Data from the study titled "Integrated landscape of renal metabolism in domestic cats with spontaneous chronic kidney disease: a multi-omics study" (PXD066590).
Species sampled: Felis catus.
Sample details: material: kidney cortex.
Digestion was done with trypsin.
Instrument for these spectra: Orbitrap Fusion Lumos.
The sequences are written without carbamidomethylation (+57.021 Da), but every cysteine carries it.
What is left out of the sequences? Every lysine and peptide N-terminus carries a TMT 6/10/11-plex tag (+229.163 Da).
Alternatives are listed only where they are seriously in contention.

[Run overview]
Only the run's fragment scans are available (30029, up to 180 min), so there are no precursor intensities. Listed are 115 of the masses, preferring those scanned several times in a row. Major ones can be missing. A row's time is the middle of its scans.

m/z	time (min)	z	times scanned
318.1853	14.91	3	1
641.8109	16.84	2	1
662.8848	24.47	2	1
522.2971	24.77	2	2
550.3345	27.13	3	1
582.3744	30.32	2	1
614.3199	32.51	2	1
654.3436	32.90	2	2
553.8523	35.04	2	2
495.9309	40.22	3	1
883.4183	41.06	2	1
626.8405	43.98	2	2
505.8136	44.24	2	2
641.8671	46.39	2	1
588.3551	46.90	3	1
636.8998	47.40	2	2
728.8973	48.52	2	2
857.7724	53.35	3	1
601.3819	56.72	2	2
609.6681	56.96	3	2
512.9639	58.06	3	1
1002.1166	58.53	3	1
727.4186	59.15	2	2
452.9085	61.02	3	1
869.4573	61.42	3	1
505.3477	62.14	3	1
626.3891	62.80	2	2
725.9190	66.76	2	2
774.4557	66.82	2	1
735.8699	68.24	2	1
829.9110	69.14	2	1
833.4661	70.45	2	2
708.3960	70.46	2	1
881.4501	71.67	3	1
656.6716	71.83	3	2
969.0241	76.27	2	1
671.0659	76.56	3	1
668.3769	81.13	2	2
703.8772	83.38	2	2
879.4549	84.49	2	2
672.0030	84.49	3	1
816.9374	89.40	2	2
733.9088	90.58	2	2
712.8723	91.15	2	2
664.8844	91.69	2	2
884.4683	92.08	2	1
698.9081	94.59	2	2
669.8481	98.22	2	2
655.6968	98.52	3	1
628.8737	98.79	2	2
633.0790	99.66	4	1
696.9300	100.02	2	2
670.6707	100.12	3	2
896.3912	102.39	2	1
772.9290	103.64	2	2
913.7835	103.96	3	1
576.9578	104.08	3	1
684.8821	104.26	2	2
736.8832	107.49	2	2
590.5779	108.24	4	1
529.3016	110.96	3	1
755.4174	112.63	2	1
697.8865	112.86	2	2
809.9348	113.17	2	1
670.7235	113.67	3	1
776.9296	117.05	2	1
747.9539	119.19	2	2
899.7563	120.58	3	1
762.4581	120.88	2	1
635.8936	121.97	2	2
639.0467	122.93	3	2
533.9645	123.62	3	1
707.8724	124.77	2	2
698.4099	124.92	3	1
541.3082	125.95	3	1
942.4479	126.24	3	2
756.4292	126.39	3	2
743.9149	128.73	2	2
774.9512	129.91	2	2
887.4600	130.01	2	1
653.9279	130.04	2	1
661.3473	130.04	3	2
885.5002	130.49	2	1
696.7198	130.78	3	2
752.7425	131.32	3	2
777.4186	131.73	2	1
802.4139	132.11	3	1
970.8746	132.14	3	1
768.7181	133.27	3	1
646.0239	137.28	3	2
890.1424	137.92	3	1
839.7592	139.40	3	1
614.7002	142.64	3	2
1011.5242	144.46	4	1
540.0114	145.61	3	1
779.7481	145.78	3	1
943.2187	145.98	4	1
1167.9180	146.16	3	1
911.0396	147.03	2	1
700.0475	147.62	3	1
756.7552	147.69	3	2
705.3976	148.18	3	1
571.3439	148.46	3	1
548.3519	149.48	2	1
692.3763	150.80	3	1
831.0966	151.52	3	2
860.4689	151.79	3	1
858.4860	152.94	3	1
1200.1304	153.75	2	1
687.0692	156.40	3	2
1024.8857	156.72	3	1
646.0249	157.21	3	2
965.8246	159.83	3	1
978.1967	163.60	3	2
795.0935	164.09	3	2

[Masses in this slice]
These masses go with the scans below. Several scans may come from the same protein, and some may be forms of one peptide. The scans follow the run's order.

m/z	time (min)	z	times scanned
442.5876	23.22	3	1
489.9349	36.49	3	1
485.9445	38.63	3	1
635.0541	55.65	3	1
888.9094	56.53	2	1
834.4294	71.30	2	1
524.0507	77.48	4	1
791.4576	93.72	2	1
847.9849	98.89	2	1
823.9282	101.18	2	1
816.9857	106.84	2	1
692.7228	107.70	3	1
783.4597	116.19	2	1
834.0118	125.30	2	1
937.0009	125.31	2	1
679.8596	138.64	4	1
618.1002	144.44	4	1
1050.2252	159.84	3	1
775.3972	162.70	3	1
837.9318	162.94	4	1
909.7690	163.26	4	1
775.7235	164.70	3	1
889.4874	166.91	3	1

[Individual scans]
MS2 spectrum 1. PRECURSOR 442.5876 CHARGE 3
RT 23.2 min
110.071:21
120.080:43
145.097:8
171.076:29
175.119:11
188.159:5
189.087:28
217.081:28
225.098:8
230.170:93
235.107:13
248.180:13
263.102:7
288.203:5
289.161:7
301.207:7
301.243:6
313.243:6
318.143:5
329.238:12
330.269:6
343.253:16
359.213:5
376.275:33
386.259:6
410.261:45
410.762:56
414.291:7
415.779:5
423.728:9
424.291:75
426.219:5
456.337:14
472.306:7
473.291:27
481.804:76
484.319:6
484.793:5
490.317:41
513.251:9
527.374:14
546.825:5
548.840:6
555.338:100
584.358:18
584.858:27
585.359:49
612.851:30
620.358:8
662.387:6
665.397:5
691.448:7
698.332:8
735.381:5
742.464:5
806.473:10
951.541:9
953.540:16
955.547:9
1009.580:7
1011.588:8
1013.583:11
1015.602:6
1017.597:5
Candidate: ILATGGASHNR, probable
Source protein: Xylulose kinase (XYLB, A0ABI7WP69)
Fragment assignments:
| m/z | ion |
|---|---|
| 110.071 | immonium H |
| 175.119 | y1 |
| 230.170 | intact tag |
| 289.161 | y2 |
| 343.253 | b1 |
| 426.219 | y3 |
| 456.337 | b2 |
| 513.251 | y4 |
| 527.374 | b3 |
| 698.332 | y7 |
| 742.464 | b6 |

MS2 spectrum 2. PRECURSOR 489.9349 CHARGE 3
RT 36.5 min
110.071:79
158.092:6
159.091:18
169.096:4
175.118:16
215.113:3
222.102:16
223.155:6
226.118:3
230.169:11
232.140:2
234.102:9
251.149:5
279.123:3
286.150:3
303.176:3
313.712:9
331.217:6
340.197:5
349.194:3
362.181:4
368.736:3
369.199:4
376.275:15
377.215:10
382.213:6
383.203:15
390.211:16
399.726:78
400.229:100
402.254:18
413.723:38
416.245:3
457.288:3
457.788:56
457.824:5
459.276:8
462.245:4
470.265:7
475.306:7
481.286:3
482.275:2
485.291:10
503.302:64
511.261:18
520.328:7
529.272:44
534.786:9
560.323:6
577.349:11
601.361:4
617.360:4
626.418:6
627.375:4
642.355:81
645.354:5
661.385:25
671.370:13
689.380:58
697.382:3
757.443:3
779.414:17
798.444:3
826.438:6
Candidate: TATWHLEPAGR, confident
Source protein: Acyl-CoA thioesterase 2 (LOC101092274, A0ABI8A1C5)
Fragment assignments:
| m/z | ion |
|---|---|
| 110.071 | immonium H |
| 158.092 | y1-NH3 |
| 159.091 | immonium W |
| 169.096 | int(PA) |
| 175.118 | y1 |
| 215.113 | y2-NH3 |
| 223.155 | int(HL-CO) |
| 226.118 | int(PAG) |
| 230.169 | intact tag |
| 232.140 | y2 |
| 251.149 | int(HL) |
| 286.150 | y3-NH3 |
| 303.176 | y3 |
| 331.217 | b1 |
| 383.203 | y4-NH3 |
| 390.211 | y7++ |
| 400.229 | y4 |
| 402.254 | b2 |
| 413.723 | b5++ |
| 470.265 | b6++ |
| 475.306 | a3 |
| 485.291 | b3-H2O |
| 503.302 | b3 |
| 511.261 | y5-H2O |
| 529.272 | y5 |
| 534.786 | b7++ |
| 642.355 | y6 |
| 661.385 | a4 |
| 671.370 | b4-H2O |
| 689.380 | b4 |
| 779.414 | y7 |
| 798.444 | a5 |
| 826.438 | b5 |

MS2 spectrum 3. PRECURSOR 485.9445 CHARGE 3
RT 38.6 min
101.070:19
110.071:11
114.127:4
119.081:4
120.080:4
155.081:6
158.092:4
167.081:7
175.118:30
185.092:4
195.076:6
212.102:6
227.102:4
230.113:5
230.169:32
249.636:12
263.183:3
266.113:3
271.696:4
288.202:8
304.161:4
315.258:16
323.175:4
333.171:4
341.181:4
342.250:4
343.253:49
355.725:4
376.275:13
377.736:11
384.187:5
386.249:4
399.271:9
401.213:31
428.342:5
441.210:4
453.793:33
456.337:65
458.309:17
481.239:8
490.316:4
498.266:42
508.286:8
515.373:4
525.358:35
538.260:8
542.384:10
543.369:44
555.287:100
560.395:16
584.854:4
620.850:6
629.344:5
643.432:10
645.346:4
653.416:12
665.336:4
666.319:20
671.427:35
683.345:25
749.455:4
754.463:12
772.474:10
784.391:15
Candidate: ILSQTQGPPER picked at isotope +1, confident
Source protein: Xylulose kinase (XYLB, A0ABI7WP69)
Fragment assignments:
| m/z | ion |
|---|---|
| 101.070 | immonium Q |
| 155.081 | int(GP) |
| 158.092 | y1-NH3 |
| 175.118 | y1 |
| 212.102 | int(QT-H2O) |
| 227.102 | int(PE) |
| 230.113 | int(QT) |
| 230.169 | intact tag |
| 249.636 | y4++ |
| 304.161 | y2 |
| 315.258 | a1 |
| 333.171 | y6-H2O++ |
| 343.253 | b1 |
| 384.187 | y3-NH3 |
| 401.213 | y3 |
| 428.342 | a2 |
| 456.337 | b2 |
| 481.239 | y4-NH3 |
| 498.266 | y4 |
| 515.373 | a3 |
| 525.358 | b3-H2O |
| 538.260 | y5-NH3 |
| 543.369 | b3 |
| 555.287 | y5 |
| 643.432 | a4 |
| 653.416 | b4-H2O |
| 665.336 | y6-H2O |
| 666.319 | y6-NH3 |
| 671.427 | b4 |
| 683.345 | y6 |
| 754.463 | b5-H2O |
| 772.474 | b5 |
| 784.391 | y7 |

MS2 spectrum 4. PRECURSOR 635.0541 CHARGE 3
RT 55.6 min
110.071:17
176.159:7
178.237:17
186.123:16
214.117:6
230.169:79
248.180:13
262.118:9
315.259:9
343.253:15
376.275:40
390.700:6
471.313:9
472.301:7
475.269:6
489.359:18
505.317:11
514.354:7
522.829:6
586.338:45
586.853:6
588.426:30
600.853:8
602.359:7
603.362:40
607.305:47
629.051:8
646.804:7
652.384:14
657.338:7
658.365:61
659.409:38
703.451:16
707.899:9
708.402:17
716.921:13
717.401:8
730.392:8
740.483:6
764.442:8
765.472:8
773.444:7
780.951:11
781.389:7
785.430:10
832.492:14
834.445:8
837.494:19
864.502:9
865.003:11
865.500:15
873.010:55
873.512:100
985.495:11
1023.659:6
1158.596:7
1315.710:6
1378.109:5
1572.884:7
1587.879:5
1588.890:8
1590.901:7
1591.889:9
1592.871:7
Candidate: LQDKQEDVLK, confident
Source protein: Ig-like domain-containing protein (BCAM, A0ABI7Y6U1)
Fragment assignments:
| m/z | ion |
|---|---|
| 230.169 | intact tag |
| 315.259 | a1 |
| 343.253 | b1 |
| 376.275 | y1 |
| 471.313 | b2 |
| 472.301 | b4++ |
| 489.359 | y2 |
| 586.338 | b3 |
| 588.426 | y3 |
| 600.853 | b6++ |
| 629.051 | prec-H2O+++ |
| 658.365 | b7++ |
| 659.409 | y7++ |
| 703.451 | y4 |
| 707.899 | b8++ |
| 708.402 | y8-NH3++ |
| 716.921 | y8++ |
| 730.392 | int(DKQE) |
| 764.442 | b9++ |
| 780.951 | y9++ |
| 832.492 | y5 |
| 1315.710 | b7 |

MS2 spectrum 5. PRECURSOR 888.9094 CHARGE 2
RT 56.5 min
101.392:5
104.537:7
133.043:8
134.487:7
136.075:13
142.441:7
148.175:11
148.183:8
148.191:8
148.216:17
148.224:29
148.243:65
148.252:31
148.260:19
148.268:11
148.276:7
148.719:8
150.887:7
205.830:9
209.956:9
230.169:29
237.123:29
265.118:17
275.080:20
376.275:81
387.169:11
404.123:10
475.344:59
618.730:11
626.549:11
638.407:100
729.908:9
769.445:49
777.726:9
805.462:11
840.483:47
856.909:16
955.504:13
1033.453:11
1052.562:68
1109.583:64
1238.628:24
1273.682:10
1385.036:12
Candidate: unidentified

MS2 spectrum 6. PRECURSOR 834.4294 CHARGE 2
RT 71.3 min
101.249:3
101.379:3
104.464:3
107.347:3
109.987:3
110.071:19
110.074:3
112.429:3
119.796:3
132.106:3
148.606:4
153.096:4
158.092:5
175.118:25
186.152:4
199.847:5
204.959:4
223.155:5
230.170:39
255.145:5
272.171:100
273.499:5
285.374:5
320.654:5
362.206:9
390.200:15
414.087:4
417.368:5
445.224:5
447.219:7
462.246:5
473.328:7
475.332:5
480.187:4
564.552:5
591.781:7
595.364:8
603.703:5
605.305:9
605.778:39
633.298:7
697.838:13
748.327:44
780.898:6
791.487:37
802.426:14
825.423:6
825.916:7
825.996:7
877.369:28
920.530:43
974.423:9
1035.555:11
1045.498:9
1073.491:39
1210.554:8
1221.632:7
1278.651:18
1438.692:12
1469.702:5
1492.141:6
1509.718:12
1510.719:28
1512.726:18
Candidate: CGWDEPVHIAVR, confident
Source protein: Acyl-CoA thioesterase 2 (LOC101092274, A0ABI8A1C5)
Fragment assignments:
| m/z | ion |
|---|---|
| 110.071 | immonium H |
| 158.092 | y1-NH3 |
| 175.118 | y1 |
| 230.170 | intact tag |
| 362.206 | a1 |
| 390.200 | b1 |
| 447.219 | b2 |
| 595.364 | y5 |
| 605.305 | a3 |
| 605.778 | b8++ |
| 633.298 | b3 |
| 697.838 | b10++ |
| 748.327 | b4 |
| 791.487 | y7 |
| 825.423 | prec-H2O++ |
| 825.916 | prec-NH3++ |
| 877.369 | b5 |
| 920.530 | y8 |
| 974.423 | b6 |
| 1035.555 | y9 |
| 1045.498 | a7 |
| 1073.491 | b7 |
| 1210.554 | b8 |
| 1221.632 | y10 |
| 1278.651 | y11 |

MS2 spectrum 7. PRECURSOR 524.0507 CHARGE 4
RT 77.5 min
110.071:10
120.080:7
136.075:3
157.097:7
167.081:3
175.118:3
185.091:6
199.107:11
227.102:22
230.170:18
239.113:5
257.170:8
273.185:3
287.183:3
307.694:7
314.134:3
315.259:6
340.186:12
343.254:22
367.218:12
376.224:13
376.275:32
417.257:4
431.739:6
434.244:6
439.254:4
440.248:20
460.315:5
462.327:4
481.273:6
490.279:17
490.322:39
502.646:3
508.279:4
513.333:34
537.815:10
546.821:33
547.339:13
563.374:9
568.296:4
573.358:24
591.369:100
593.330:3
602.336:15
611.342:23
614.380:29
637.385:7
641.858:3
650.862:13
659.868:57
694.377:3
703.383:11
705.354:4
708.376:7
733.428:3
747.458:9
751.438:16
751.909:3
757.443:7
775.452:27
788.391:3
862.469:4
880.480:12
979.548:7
Candidate: LFTPSPEIVEHTHK, confident
Source protein: polyribonucleotide nucleotidyltransferase (PNPT1, A0ABI7VQZ0)
Fragment assignments:
| m/z | ion |
|---|---|
| 110.071 | immonium H |
| 120.080 | immonium F |
| 157.097 | int(PS-CO) |
| 167.081 | int(PS-H2O) |
| 185.091 | int(PS) |
| 199.107 | int(TP) |
| 227.102 | int(PE) |
| 230.170 | intact tag |
| 239.113 | int(HT) |
| 257.170 | y2++ |
| 307.694 | y3++ |
| 314.134 | int(SPE) |
| 315.259 | a1 |
| 340.186 | int(PEI) |
| 343.254 | b1 |
| 367.218 | y4-H2O++ |
| 376.224 | y4++ |
| 376.275 | y1 |
| 431.739 | y5-H2O++ |
| 439.254 | int(PEIV) |
| 440.248 | y9+++ |
| 462.327 | a2 |
| 481.273 | y6-H2O++ |
| 490.279 | y6++ |
| 490.322 | b2 |
| 513.333 | y2 |
| 537.815 | y7-H2O++ |
| 546.821 | y7++ |
| 563.374 | a3 |
| 568.296 | int(PEIVE) |
| 573.358 | b3-H2O |
| 591.369 | b3 |
| 602.336 | y8-H2O++ |
| 611.342 | y8++ |
| 614.380 | y3 |
| 650.862 | y9-H2O++ |
| 659.868 | y9++ |
| 694.377 | y10-H2O++ |
| 703.383 | y10++ |
| 705.354 | int(PEIVEH) |
| 733.428 | y4-H2O |
| 747.458 | a5 |
| 751.438 | y4 |
| 751.909 | y11++ |
| 757.443 | b5-H2O |
| 775.452 | b5 |
| 862.469 | y5-H2O |
| 880.480 | y5 |
| 979.548 | y6 |

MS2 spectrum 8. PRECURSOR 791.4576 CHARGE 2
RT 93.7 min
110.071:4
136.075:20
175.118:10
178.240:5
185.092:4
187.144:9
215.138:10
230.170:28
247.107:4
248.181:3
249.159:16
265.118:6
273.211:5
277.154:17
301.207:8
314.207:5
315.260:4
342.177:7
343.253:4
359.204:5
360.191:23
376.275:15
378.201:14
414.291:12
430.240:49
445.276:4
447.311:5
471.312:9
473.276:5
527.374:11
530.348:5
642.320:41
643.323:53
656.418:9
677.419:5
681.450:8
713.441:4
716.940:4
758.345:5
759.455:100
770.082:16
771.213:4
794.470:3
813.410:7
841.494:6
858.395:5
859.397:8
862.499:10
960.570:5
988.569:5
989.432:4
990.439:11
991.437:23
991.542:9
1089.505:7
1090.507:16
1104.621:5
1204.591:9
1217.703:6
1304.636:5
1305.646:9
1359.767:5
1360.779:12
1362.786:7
Candidate: ALIEGQFM(+15.99)AK, probable
Source protein: Xylulose kinase (XYLB, A0ABI7WP69)
Fragment assignments:
| m/z | ion |
|---|---|
| 230.170 | intact tag |
| 273.211 | a1 |
| 301.207 | b1 |
| 376.275 | y1 |
| 414.291 | b2 |
| 447.311 | y2 |
| 527.374 | b3 |
| 530.348 | y3-CH4SO |
| 656.418 | b4 |
| 677.419 | y4-CH4SO |
| 713.441 | b5 |
| 759.455 | prec-CH4SO++ |
| 841.494 | b6 |
| 862.499 | y6-CH4SO |
| 960.570 | a7 |
| 988.569 | b7 |
| 991.542 | y7-CH4SO |
| 1104.621 | y8-CH4SO |
| 1217.703 | y9-CH4SO |

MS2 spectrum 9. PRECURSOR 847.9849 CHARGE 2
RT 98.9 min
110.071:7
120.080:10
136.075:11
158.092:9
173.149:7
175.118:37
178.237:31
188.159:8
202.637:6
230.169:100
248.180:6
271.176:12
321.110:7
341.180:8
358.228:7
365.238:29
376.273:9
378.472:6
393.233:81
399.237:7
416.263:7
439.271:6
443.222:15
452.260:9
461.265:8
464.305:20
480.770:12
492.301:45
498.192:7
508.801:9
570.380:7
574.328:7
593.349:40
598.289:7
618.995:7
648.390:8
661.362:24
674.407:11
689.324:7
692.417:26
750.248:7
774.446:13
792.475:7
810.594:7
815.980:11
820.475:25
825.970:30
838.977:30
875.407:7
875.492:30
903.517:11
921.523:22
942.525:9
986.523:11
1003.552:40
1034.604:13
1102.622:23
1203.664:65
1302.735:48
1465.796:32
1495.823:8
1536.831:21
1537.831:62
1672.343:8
Candidate: YVTVQTISGTGALR, confident
Source protein: Aspartate aminotransferase (GOT2, A0ABI7W0V2)
Fragment assignments:
| m/z | ion |
|---|---|
| 136.075 | immonium Y |
| 158.092 | y1-NH3 |
| 175.118 | y1 |
| 230.169 | intact tag |
| 271.176 | y2-NH3 |
| 365.238 | a1 |
| 393.233 | b1 |
| 399.237 | y4-NH3 |
| 416.263 | y4 |
| 464.305 | a2 |
| 492.301 | b2 |
| 574.328 | y6 |
| 593.349 | b3 |
| 661.362 | y7 |
| 674.407 | b4-H2O |
| 692.417 | b4 |
| 774.446 | y8 |
| 792.475 | a5 |
| 820.475 | b5 |
| 838.977 | prec-H2O++ |
| 875.492 | y9 |
| 903.517 | b6-H2O |
| 921.523 | b6 |
| 986.523 | y10-NH3 |
| 1003.552 | y10 |
| 1034.604 | b7 |
| 1102.622 | y11 |
| 1203.664 | y12 |
| 1302.735 | y13 |

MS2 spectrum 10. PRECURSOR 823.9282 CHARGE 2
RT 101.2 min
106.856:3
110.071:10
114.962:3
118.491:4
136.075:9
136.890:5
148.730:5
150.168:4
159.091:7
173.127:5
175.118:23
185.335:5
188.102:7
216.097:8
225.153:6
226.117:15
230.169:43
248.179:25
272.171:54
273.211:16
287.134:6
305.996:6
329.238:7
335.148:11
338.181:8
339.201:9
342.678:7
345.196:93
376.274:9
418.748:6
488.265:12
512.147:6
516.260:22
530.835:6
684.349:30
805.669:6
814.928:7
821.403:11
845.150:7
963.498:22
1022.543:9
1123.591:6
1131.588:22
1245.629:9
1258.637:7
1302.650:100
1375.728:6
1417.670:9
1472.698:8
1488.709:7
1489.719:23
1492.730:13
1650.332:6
Candidate: N(+0.98)GNPAPQITWYR, confident
Source protein: Ig-like domain-containing protein (BCAM, A0ABI7Y6U1)
Fragment assignments:
| m/z | ion |
|---|---|
| 136.075 | immonium Y |
| 159.091 | immonium W |
| 175.118 | y1 |
| 226.117 | int(PQ) |
| 230.169 | intact tag |
| 338.181 | y2 |
| 339.201 | int(PQI) |
| 345.196 | b1 |
| 488.265 | a3 |
| 516.260 | b3 |
| 684.349 | b5 |
| 963.498 | y7 |
| 1022.543 | b8 |
| 1123.591 | b9 |
| 1131.588 | y9 |
| 1245.629 | y10 |
| 1302.650 | y11 |

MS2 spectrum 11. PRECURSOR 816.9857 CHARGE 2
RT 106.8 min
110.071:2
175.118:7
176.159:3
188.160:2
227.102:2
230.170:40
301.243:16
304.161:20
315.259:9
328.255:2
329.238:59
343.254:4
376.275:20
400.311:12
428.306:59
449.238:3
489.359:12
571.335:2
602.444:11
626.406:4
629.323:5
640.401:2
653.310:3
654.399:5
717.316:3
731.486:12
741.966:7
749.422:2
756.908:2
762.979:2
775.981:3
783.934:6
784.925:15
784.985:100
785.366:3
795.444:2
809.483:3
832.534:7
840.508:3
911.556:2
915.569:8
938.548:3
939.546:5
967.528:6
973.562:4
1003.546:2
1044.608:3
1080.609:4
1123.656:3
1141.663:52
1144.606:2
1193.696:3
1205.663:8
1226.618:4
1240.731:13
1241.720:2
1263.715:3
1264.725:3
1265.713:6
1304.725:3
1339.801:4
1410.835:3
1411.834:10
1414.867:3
Candidate: VVPEM(+15.99)TELLK, confident
Source protein: Electron transfer flavoprotein subunit alpha, mitochondrial (ETFA, A0ABI7Y222)
Fragment assignments:
| m/z | ion |
|---|---|
| 230.170 | intact tag |
| 301.243 | a1 |
| 329.238 | b1 |
| 376.275 | y1 |
| 400.311 | a2 |
| 428.306 | b2 |
| 489.359 | y2 |
| 602.444 | y3 |
| 626.406 | a4 |
| 654.399 | b4 |
| 717.316 | int(PEM(+15.99)TEL) |
| 731.486 | y4 |
| 784.985 | prec-CH4SO++ |
| 832.534 | y5 |
| 915.569 | y6-CH4SO |
| 967.528 | b7-CH4SO |
| 1044.608 | y7-CH4SO |
| 1080.609 | b8-CH4SO |
| 1141.663 | y8-CH4SO |
| 1144.606 | b8 |
| 1193.696 | b9-CH4SO |
| 1205.663 | y8 |
| 1240.731 | y9-CH4SO |
| 1304.725 | y9 |

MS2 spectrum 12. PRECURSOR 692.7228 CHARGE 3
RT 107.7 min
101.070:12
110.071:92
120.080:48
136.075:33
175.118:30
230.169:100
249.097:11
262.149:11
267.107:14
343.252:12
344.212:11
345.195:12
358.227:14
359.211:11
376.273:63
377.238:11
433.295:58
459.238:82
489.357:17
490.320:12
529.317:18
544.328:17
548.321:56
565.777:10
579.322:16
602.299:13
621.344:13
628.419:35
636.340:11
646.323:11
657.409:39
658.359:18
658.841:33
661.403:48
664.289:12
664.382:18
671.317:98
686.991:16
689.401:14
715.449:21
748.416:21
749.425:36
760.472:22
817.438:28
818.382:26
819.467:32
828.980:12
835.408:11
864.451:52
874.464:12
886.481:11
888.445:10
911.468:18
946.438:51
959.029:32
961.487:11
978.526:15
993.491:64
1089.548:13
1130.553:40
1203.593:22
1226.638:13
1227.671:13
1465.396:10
Candidate: QSVLCGSQNIVLN(+0.98)GK, confident
Source protein: Serine/threonine-protein kinase PLK1 (PLK1, A0ABI7ZM96)
Fragment assignments:
| m/z | ion |
|---|---|
| 101.070 | immonium Q |
| 230.169 | intact tag |
| 358.227 | b1 |
| 376.273 | y1 |
| 433.295 | y2 |
| 544.328 | b3 |
| 548.321 | y3 |
| 657.409 | b4 |
| 661.403 | y4 |
| 760.472 | y5 |
| 817.438 | b5 |
| 874.464 | b6 |
| 961.487 | b7 |
| 1089.548 | b8 |
| 1203.593 | b9 |

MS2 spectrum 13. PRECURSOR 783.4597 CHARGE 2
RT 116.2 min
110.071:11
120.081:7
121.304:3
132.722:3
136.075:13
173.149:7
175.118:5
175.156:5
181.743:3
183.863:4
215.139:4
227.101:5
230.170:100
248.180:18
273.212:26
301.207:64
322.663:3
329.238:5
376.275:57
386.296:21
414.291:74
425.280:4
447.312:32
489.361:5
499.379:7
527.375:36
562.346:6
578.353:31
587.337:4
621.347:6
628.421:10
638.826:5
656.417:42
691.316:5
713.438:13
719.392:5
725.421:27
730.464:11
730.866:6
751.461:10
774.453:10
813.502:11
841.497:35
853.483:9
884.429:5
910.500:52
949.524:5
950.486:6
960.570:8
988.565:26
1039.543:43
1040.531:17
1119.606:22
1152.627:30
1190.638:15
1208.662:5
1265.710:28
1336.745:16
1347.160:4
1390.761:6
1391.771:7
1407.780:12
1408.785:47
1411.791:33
Relative to scan 8, this peptide measures about 16.00 Da lighter. The peaks in common include scan 8's b2, b3, b4, b5, b6, b7, y1 and y2.
Candidate: ALIEGQFMAK, confident
Source protein: Xylulose kinase (XYLB, A0ABI7WP69)
Fragment assignments:
| m/z | ion |
|---|---|
| 120.081 | immonium F |
| 230.170 | intact tag |
| 273.212 | a1 |
| 301.207 | b1 |
| 376.275 | y1 |
| 386.296 | a2 |
| 414.291 | b2 |
| 447.312 | y2 |
| 499.379 | a3 |
| 527.375 | b3 |
| 578.353 | y3 |
| 628.421 | a4 |
| 656.417 | b4 |
| 713.438 | b5 |
| 725.421 | y4 |
| 774.453 | prec-H2O++ |
| 813.502 | a6 |
| 841.497 | b6 |
| 853.483 | y5 |
| 910.500 | y6 |
| 960.570 | a7 |
| 988.565 | b7 |
| 1039.543 | y7 |
| 1119.606 | b8 |
| 1152.627 | y8 |
| 1190.638 | b9 |
| 1265.710 | y9 |

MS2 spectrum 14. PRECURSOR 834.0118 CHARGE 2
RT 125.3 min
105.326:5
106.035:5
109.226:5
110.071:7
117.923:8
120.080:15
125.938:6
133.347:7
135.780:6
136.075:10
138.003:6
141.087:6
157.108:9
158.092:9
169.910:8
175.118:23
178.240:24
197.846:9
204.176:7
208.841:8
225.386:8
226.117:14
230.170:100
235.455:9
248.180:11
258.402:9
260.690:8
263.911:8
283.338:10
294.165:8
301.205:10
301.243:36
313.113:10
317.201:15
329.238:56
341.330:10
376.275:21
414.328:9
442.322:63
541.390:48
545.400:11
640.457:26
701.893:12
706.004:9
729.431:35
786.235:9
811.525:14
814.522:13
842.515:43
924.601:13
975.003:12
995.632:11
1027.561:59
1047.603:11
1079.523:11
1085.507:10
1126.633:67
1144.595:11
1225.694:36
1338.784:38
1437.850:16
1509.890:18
Candidate: VLVVGGGIAGLGAAQR, confident
Source protein: Amine oxidase domain-containing protein (PAOX, A0ABI7X9X9)
Fragment assignments:
| m/z | ion |
|---|---|
| 157.108 | y1-H2O |
| 158.092 | y1-NH3 |
| 175.118 | y1 |
| 230.170 | intact tag |
| 301.243 | a1 |
| 329.238 | b1 |
| 414.328 | a2 |
| 442.322 | b2 |
| 541.390 | b3 |
| 640.457 | b4 |
| 811.525 | b7 |
| 924.601 | b8 |
| 995.632 | b9 |
| 1027.561 | y12 |
| 1126.633 | y13 |
| 1225.694 | y14 |
| 1338.784 | y15 |

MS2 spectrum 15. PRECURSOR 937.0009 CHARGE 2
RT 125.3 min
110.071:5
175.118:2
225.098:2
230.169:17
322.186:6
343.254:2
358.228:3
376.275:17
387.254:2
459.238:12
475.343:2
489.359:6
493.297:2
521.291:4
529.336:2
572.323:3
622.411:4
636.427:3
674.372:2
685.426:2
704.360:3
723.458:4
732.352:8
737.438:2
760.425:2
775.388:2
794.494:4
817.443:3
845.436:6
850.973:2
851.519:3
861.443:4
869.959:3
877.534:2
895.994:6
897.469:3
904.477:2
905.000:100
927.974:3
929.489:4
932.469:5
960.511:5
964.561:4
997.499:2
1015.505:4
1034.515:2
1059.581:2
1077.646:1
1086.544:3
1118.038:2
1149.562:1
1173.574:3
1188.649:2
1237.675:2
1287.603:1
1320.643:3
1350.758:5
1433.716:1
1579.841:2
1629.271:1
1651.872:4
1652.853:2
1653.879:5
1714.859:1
Candidate: GGDLCLSM(+15.99)ASFLK, confident
Source protein: Acyl-CoA thioesterase 2 (LOC101092274, A0ABI8A1C5)
Fragment assignments:
| m/z | ion |
|---|---|
| 230.169 | intact tag |
| 376.275 | y1 |
| 459.238 | b3 |
| 489.359 | y2 |
| 572.323 | b4 |
| 636.427 | y3 |
| 704.360 | a5 |
| 723.458 | y4 |
| 732.352 | b5 |
| 794.494 | y5 |
| 817.443 | a6 |
| 845.436 | b6 |
| 877.534 | y6-CH4SO |
| 904.477 | a7 |
| 905.000 | prec-CH4SO++ |
| 932.469 | b7 |
| 964.561 | y7-CH4SO |
| 1015.505 | b8-CH4SO |
| 1077.646 | y8-CH4SO |
| 1086.544 | b9-CH4SO |
| 1173.574 | b10-CH4SO |
| 1237.675 | y9-CH4SO |
| 1320.643 | b11-CH4SO |
| 1350.758 | y10-CH4SO |

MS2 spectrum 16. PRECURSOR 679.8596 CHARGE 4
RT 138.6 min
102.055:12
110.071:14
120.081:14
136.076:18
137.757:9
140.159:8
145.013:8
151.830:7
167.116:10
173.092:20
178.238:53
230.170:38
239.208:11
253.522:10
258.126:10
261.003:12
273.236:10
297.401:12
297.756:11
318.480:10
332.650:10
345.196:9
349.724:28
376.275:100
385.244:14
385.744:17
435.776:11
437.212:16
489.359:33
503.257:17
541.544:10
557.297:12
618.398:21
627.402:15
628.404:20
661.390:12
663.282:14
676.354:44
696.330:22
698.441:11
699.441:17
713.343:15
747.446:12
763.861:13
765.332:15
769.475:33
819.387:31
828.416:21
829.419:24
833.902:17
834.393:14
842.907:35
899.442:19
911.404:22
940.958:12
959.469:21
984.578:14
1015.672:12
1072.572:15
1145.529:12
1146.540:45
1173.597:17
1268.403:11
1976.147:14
Candidate: MSLDPADLTHDTTGLTAEELK, confident
Source protein: a variant or close relative of Cytochrome b5 heme-binding domain-containing protein (NENF, A0ABI7W6X1)
Fragment assignments:
| m/z | ion |
|---|---|
| 102.055 | immonium E |
| 110.071 | immonium H |
| 230.170 | intact tag |
| 376.275 | y1 |
| 489.359 | y2 |
| 618.398 | y3 |
| 676.354 | b4 |
| 713.343 | b11++ |
| 747.446 | y4 |
| 763.861 | b12++ |
| 833.902 | b14-H2O++ |
| 842.907 | b14++ |
| 899.442 | b15++ |
| 940.958 | b16-H2O++ |
| 959.469 | b7 |
| 1072.572 | b8 |
| 1173.597 | b9 |

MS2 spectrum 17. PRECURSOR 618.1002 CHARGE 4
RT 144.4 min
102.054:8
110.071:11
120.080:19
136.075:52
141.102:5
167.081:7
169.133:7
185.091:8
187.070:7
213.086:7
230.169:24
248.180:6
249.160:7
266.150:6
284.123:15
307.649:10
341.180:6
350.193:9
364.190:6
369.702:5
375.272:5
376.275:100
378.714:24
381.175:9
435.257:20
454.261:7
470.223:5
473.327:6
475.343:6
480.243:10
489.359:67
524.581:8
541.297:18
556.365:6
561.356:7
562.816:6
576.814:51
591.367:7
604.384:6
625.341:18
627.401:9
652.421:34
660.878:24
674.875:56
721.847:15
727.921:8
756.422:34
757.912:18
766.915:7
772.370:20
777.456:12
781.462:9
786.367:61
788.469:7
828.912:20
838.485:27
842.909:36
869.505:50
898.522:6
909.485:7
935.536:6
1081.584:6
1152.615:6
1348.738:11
Candidate: EFLHLPDAPVPSVGEYLK, confident
Source protein: Amine oxidase domain-containing protein (PAOX, A0ABI7X9X9)
Fragment assignments:
| m/z | ion |
|---|---|
| 102.054 | immonium E |
| 110.071 | immonium H |
| 120.080 | immonium F |
| 136.075 | immonium Y |
| 167.081 | int(PS-H2O) |
| 185.091 | int(PS) |
| 187.070 | int(DA) |
| 213.086 | int(PD) |
| 230.169 | intact tag |
| 284.123 | int(PDA) |
| 341.180 | int(PSVG) |
| 376.275 | y1 |
| 378.714 | b4++ |
| 381.175 | int(PDAP) |
| 435.257 | b5++ |
| 470.223 | int(PSVGE) |
| 480.243 | int(PDAPV) |
| 489.359 | y2 |
| 541.297 | b7++ |
| 576.814 | b8++ |
| 591.367 | a3 |
| 625.341 | b9++ |
| 652.421 | y3 |
| 674.875 | b10++ |
| 756.422 | b4 |
| 757.912 | b12-H2O++ |
| 766.915 | b12++ |
| 781.462 | y4 |
| 838.485 | y5 |
| 869.505 | b5 |
| 909.485 | b15++ |
| 1081.584 | b7 |
| 1152.615 | b8 |
| 1348.738 | b10 |

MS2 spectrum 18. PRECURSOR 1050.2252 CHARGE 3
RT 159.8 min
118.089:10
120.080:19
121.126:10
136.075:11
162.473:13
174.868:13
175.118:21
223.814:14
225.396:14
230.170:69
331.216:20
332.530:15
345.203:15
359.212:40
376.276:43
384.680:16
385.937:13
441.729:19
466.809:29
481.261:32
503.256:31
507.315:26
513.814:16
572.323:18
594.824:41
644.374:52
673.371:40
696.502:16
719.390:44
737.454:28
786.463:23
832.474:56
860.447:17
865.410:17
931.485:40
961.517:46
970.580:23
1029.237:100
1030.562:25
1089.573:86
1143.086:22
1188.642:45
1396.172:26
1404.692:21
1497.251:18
Candidate: none found

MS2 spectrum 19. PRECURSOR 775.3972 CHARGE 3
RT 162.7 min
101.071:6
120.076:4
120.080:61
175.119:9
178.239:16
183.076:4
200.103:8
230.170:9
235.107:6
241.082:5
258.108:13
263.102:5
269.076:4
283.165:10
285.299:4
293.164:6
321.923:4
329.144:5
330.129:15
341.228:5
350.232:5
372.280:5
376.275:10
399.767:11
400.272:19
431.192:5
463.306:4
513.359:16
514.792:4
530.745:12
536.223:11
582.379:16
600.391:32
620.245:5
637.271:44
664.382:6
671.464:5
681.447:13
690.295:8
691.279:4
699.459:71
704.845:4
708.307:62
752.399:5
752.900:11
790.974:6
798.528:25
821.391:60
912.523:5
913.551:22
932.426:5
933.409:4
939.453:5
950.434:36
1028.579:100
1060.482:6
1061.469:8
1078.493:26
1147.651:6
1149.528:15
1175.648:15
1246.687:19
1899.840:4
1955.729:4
Candidate: GILSVVDDFAQEIATCNSR, confident
Source protein: Ig-like domain-containing protein (BCAM, A0ABI7Y6U1)
Fragment assignments:
| m/z | ion |
|---|---|
| 101.071 | immonium Q |
| 120.080 | immonium F |
| 175.119 | y1 |
| 200.103 | int(AQ) |
| 230.170 | intact tag |
| 235.107 | int(DF-CO) |
| 258.108 | int(QE) |
| 263.102 | int(DF) |
| 329.144 | int(AQE) |
| 330.129 | int(VDD) |
| 372.280 | a2 |
| 400.272 | b2 |
| 513.359 | b3 |
| 530.745 | y9-H2O++ |
| 536.223 | y4 |
| 582.379 | b4-H2O |
| 600.391 | b4 |
| 620.245 | y5-NH3 |
| 637.271 | y5 |
| 671.464 | a5 |
| 681.447 | b5-H2O |
| 690.295 | y6-H2O |
| 691.279 | y6-NH3 |
| 699.459 | b5 |
| 708.307 | y6 |
| 798.528 | b6 |
| 821.391 | y7 |
| 913.551 | b7 |
| 932.426 | y8-H2O |
| 933.409 | y8-NH3 |
| 950.434 | y8 |
| 1028.579 | b8 |
| 1060.482 | y9-H2O |
| 1061.469 | y9-NH3 |
| 1078.493 | y9 |
| 1147.651 | a9 |
| 1149.528 | y10 |
| 1175.648 | b9 |
| 1246.687 | b10 |

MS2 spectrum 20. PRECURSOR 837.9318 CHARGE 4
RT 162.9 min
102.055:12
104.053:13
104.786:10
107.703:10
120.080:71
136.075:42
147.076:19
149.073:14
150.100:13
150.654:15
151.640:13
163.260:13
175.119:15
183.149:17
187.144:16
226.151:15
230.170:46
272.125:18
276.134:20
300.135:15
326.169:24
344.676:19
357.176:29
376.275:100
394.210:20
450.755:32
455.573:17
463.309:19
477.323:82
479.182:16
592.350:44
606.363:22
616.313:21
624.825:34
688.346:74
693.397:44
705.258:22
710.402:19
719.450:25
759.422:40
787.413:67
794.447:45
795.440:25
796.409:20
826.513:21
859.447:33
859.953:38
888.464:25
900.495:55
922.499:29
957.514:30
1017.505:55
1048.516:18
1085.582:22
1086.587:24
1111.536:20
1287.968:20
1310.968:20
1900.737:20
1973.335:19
Candidate: SENQVLGQYIENLMSASSVFQTTDTK, probable
Source protein: Short coiled-coil protein (SCOC, A0ABI7VRN2)
Fragment assignments:
| m/z | ion |
|---|---|
| 102.055 | immonium E |
| 104.053 | immonium M |
| 120.080 | immonium F |
| 136.075 | immonium Y |
| 230.170 | intact tag |
| 276.134 | int(FQ) |
| 357.176 | int(IEN) |
| 376.275 | y1 |
| 477.323 | y2 |
| 592.350 | y3 |
| 688.346 | b4 |
| 693.397 | y4 |
| 759.422 | a5 |
| 787.413 | b5 |
| 794.447 | y5 |
| 900.495 | b6 |
| 922.499 | y6 |
| 957.514 | b7 |
| 1085.582 | b8 |
| 1086.587 | b8 isotope |

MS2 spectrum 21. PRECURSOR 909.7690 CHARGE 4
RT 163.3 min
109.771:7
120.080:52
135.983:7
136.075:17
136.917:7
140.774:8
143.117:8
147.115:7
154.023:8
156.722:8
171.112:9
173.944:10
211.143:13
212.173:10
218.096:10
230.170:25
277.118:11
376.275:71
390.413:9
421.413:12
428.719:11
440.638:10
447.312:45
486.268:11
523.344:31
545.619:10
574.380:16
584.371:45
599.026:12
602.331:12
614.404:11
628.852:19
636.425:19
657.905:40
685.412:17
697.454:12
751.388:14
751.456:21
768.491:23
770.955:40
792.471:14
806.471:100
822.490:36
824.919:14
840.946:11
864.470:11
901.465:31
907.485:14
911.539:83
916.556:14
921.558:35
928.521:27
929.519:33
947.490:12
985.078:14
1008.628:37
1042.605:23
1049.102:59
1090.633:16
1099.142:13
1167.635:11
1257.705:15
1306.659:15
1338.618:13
Candidate: TIVAIN(+0.98)KDPEAPIFQVADYGIVADLFK, probable
Source protein: Electron transfer flavoprotein subunit alpha, mitochondrial (ETFA, A0ABI7Y222)
Fragment assignments:
| m/z | ion |
|---|---|
| 120.080 | immonium F |
| 136.075 | immonium Y |
| 143.117 | int(VA-CO) |
| 171.112 | int(VA) |
| 211.143 | int(PI) |
| 230.170 | intact tag |
| 376.275 | y1 |
| 486.268 | int(PIFQ) |
| 523.344 | y2 |
| 614.404 | b4 |
| 636.425 | y3 |
| 657.905 | b8++ |
| 751.456 | y4 |
| 770.955 | b10++ |
| 806.471 | b11++ |
| 822.490 | y5 |
| 911.539 | b13++ |
| 921.558 | y6 |
| 985.078 | b14++ |
| 1049.102 | b15++ |

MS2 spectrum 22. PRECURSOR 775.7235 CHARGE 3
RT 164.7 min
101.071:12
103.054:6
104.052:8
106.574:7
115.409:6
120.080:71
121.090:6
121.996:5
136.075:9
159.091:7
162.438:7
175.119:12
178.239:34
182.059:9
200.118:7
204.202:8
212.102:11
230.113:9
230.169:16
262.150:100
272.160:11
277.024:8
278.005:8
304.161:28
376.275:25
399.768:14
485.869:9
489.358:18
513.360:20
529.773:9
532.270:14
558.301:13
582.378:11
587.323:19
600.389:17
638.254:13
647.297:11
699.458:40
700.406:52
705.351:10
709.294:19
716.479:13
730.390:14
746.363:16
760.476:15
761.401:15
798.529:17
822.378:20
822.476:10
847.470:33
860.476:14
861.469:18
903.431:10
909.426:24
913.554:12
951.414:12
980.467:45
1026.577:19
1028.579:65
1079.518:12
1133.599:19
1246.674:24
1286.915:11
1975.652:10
Compared with scan 19, the neutral mass is about 0.98 Da heavier. Recurring here: that scan's b3, b4, b5, b6, b7, b8, b10 and y1. Moved by the same mass: scan 19's y5 to 638.254, y6 to 709.294, y7 to 822.378, y8 to 951.414.
Candidate: GILSVVDDFAQEIATCN(+0.98)SR, confident
Source protein: Ig-like domain-containing protein (BCAM, A0ABI7Y6U1)
Fragment assignments:
| m/z | ion |
|---|---|
| 101.071 | immonium Q |
| 120.080 | immonium F |
| 175.119 | y1 |
| 230.169 | intact tag |
| 262.150 | y2 |
| 513.360 | b3 |
| 582.378 | b4-H2O |
| 600.389 | b4 |
| 638.254 | y5 |
| 699.458 | b5 |
| 709.294 | y6 |
| 798.529 | b6 |
| 822.378 | y7 |
| 913.554 | b7 |
| 951.414 | y8 |
| 1028.579 | b8 |
| 1246.674 | b10 |

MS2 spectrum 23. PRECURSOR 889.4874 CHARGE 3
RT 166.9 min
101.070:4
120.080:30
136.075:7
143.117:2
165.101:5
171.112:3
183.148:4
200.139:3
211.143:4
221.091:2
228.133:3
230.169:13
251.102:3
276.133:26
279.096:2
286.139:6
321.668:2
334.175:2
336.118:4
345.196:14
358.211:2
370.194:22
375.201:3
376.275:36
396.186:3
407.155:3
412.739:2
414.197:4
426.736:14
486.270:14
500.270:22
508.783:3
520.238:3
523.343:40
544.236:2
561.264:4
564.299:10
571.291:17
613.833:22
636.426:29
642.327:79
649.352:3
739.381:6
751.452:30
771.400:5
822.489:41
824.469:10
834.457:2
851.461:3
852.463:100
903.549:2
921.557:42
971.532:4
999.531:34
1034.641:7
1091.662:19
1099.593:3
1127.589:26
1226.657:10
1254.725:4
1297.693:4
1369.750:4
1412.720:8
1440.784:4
Compared with scan 21, the neutral mass is about 969.61 Da lighter. Recurring here: scan 21's y1, y2, y3, y4, y5 and y6.
Candidate: DPEAPIFQVADYGIVADLFK, confident
Source protein: Electron transfer flavoprotein subunit alpha, mitochondrial (ETFA, A0ABI7Y222)
Fragment assignments:
| m/z | ion |
|---|---|
| 101.070 | immonium Q |
| 120.080 | immonium F |
| 136.075 | immonium Y |
| 143.117 | int(VA-CO) |
| 171.112 | int(VA) |
| 183.148 | int(PI-CO) |
| 200.139 | int(QV-CO) |
| 211.143 | int(PI) |
| 221.091 | int(YG) |
| 228.133 | int(QV) |
| 230.169 | intact tag |
| 251.102 | int(DY-CO) |
| 276.133 | int(FQ) |
| 279.096 | int(DY) |
| 286.139 | int(VAD) |
| 334.175 | int(YGI) |
| 336.118 | int(DYG) |
| 345.196 | b1 |
| 358.211 | int(PIF) |
| 375.201 | int(FQV) |
| 376.275 | y1 |
| 407.155 | int(ADYG) |
| 414.197 | int(QVAD) |
| 486.270 | int(PIFQ) |
| 523.343 | y2 |
| 571.291 | b3 |
| 636.426 | y3 |
| 642.327 | b4 |
| 739.381 | b5 |
| 751.452 | y4 |
| 822.489 | y5 |
| 824.469 | a6 |
| 834.457 | y13++ |
| 852.463 | b6 |
| 903.549 | y6-H2O |
| 921.557 | y6 |
| 971.532 | a7 |
| 999.531 | b7 |
| 1034.641 | y7 |
| 1091.662 | y8 |
| 1099.593 | a8 |
| 1127.589 | b8 |
| 1226.657 | b9 |
| 1254.725 | y9 |
| 1297.693 | b10 |
| 1369.750 | y10 |
| 1412.720 | b11 |
| 1440.784 | y11 |

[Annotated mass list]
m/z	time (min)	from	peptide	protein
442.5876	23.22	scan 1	ILATGGASHNR	XYLB
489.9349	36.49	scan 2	TATWHLEPAGR	Acyl-CoA thioesterase 2 (A0ABI8A1C5)
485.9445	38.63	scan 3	ILSQTQGPPER picked at isotope +1	XYLB
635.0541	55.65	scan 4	LQDKQEDVLK	BCAM
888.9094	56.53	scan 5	no label	-
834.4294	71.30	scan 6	CGWDEPVHIAVR	Acyl-CoA thioesterase 2 (A0ABI8A1C5)
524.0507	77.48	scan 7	LFTPSPEIVEHTHK	PNPT1
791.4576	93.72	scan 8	ALIEGQFM(+15.99)AK	XYLB
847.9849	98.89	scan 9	YVTVQTISGTGALR	GOT2
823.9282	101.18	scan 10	N(+0.98)GNPAPQITWYR	BCAM
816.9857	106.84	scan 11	VVPEM(+15.99)TELLK	ETFA
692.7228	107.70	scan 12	QSVLCGSQNIVLN(+0.98)GK	PLK1
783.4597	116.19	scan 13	ALIEGQFMAK	XYLB
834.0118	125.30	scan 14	VLVVGGGIAGLGAAQR	PAOX
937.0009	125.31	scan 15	GGDLCLSM(+15.99)ASFLK	Acyl-CoA thioesterase 2 (A0ABI8A1C5)
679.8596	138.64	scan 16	MSLDPADLTHDTTGLTAEELK	a variant or close relative of NENF
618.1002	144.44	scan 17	EFLHLPDAPVPSVGEYLK	PAOX
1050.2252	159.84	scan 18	no label	-
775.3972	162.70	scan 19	GILSVVDDFAQEIATCNSR	BCAM
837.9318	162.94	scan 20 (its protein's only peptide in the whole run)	SENQVLGQYIENLMSASSVFQTTDTK	SCOC (rests on one peptide)
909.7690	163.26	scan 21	TIVAIN(+0.98)KDPEAPIFQVADYGIVADLFK	ETFA
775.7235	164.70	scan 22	GILSVVDDFAQEIATCN(+0.98)SR	BCAM
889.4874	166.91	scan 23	DPEAPIFQVADYGIVADLFK	ETFA

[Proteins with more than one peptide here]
- Scans 1, 3, 8 and 13: 3 peptides of Xylulose kinase (XYLB, A0ABI7WP69). These scans cover residues 410-419, 436-446 and 527-537 of its 553 residues.
- Scans 2, 6 and 15: 3 peptides of Acyl-CoA thioesterase 2 (LOC101092274, A0ABI8A1C5). These scans cover residues 40-62 and 272-284 of its 457 residues.
- Scans 4, 10, 19 and 22: 3 peptides of Ig-like domain-containing protein (BCAM, A0ABI7Y6U1). These scans cover residues 150-180 and 299-308 of its 621 residues.
- Scans 11, 21 and 23: 3 peptides of Electron transfer flavoprotein subunit alpha, mitochondrial (ETFA, A0ABI7Y222). These scans cover residues 380-416 of its 418 residues.
- Scans 14 and 17: 2 peptides of Amine oxidase domain-containing protein (PAOX, A0ABI7X9X9). These scans cover residues 17-32 and 144-161 of its 510 residues.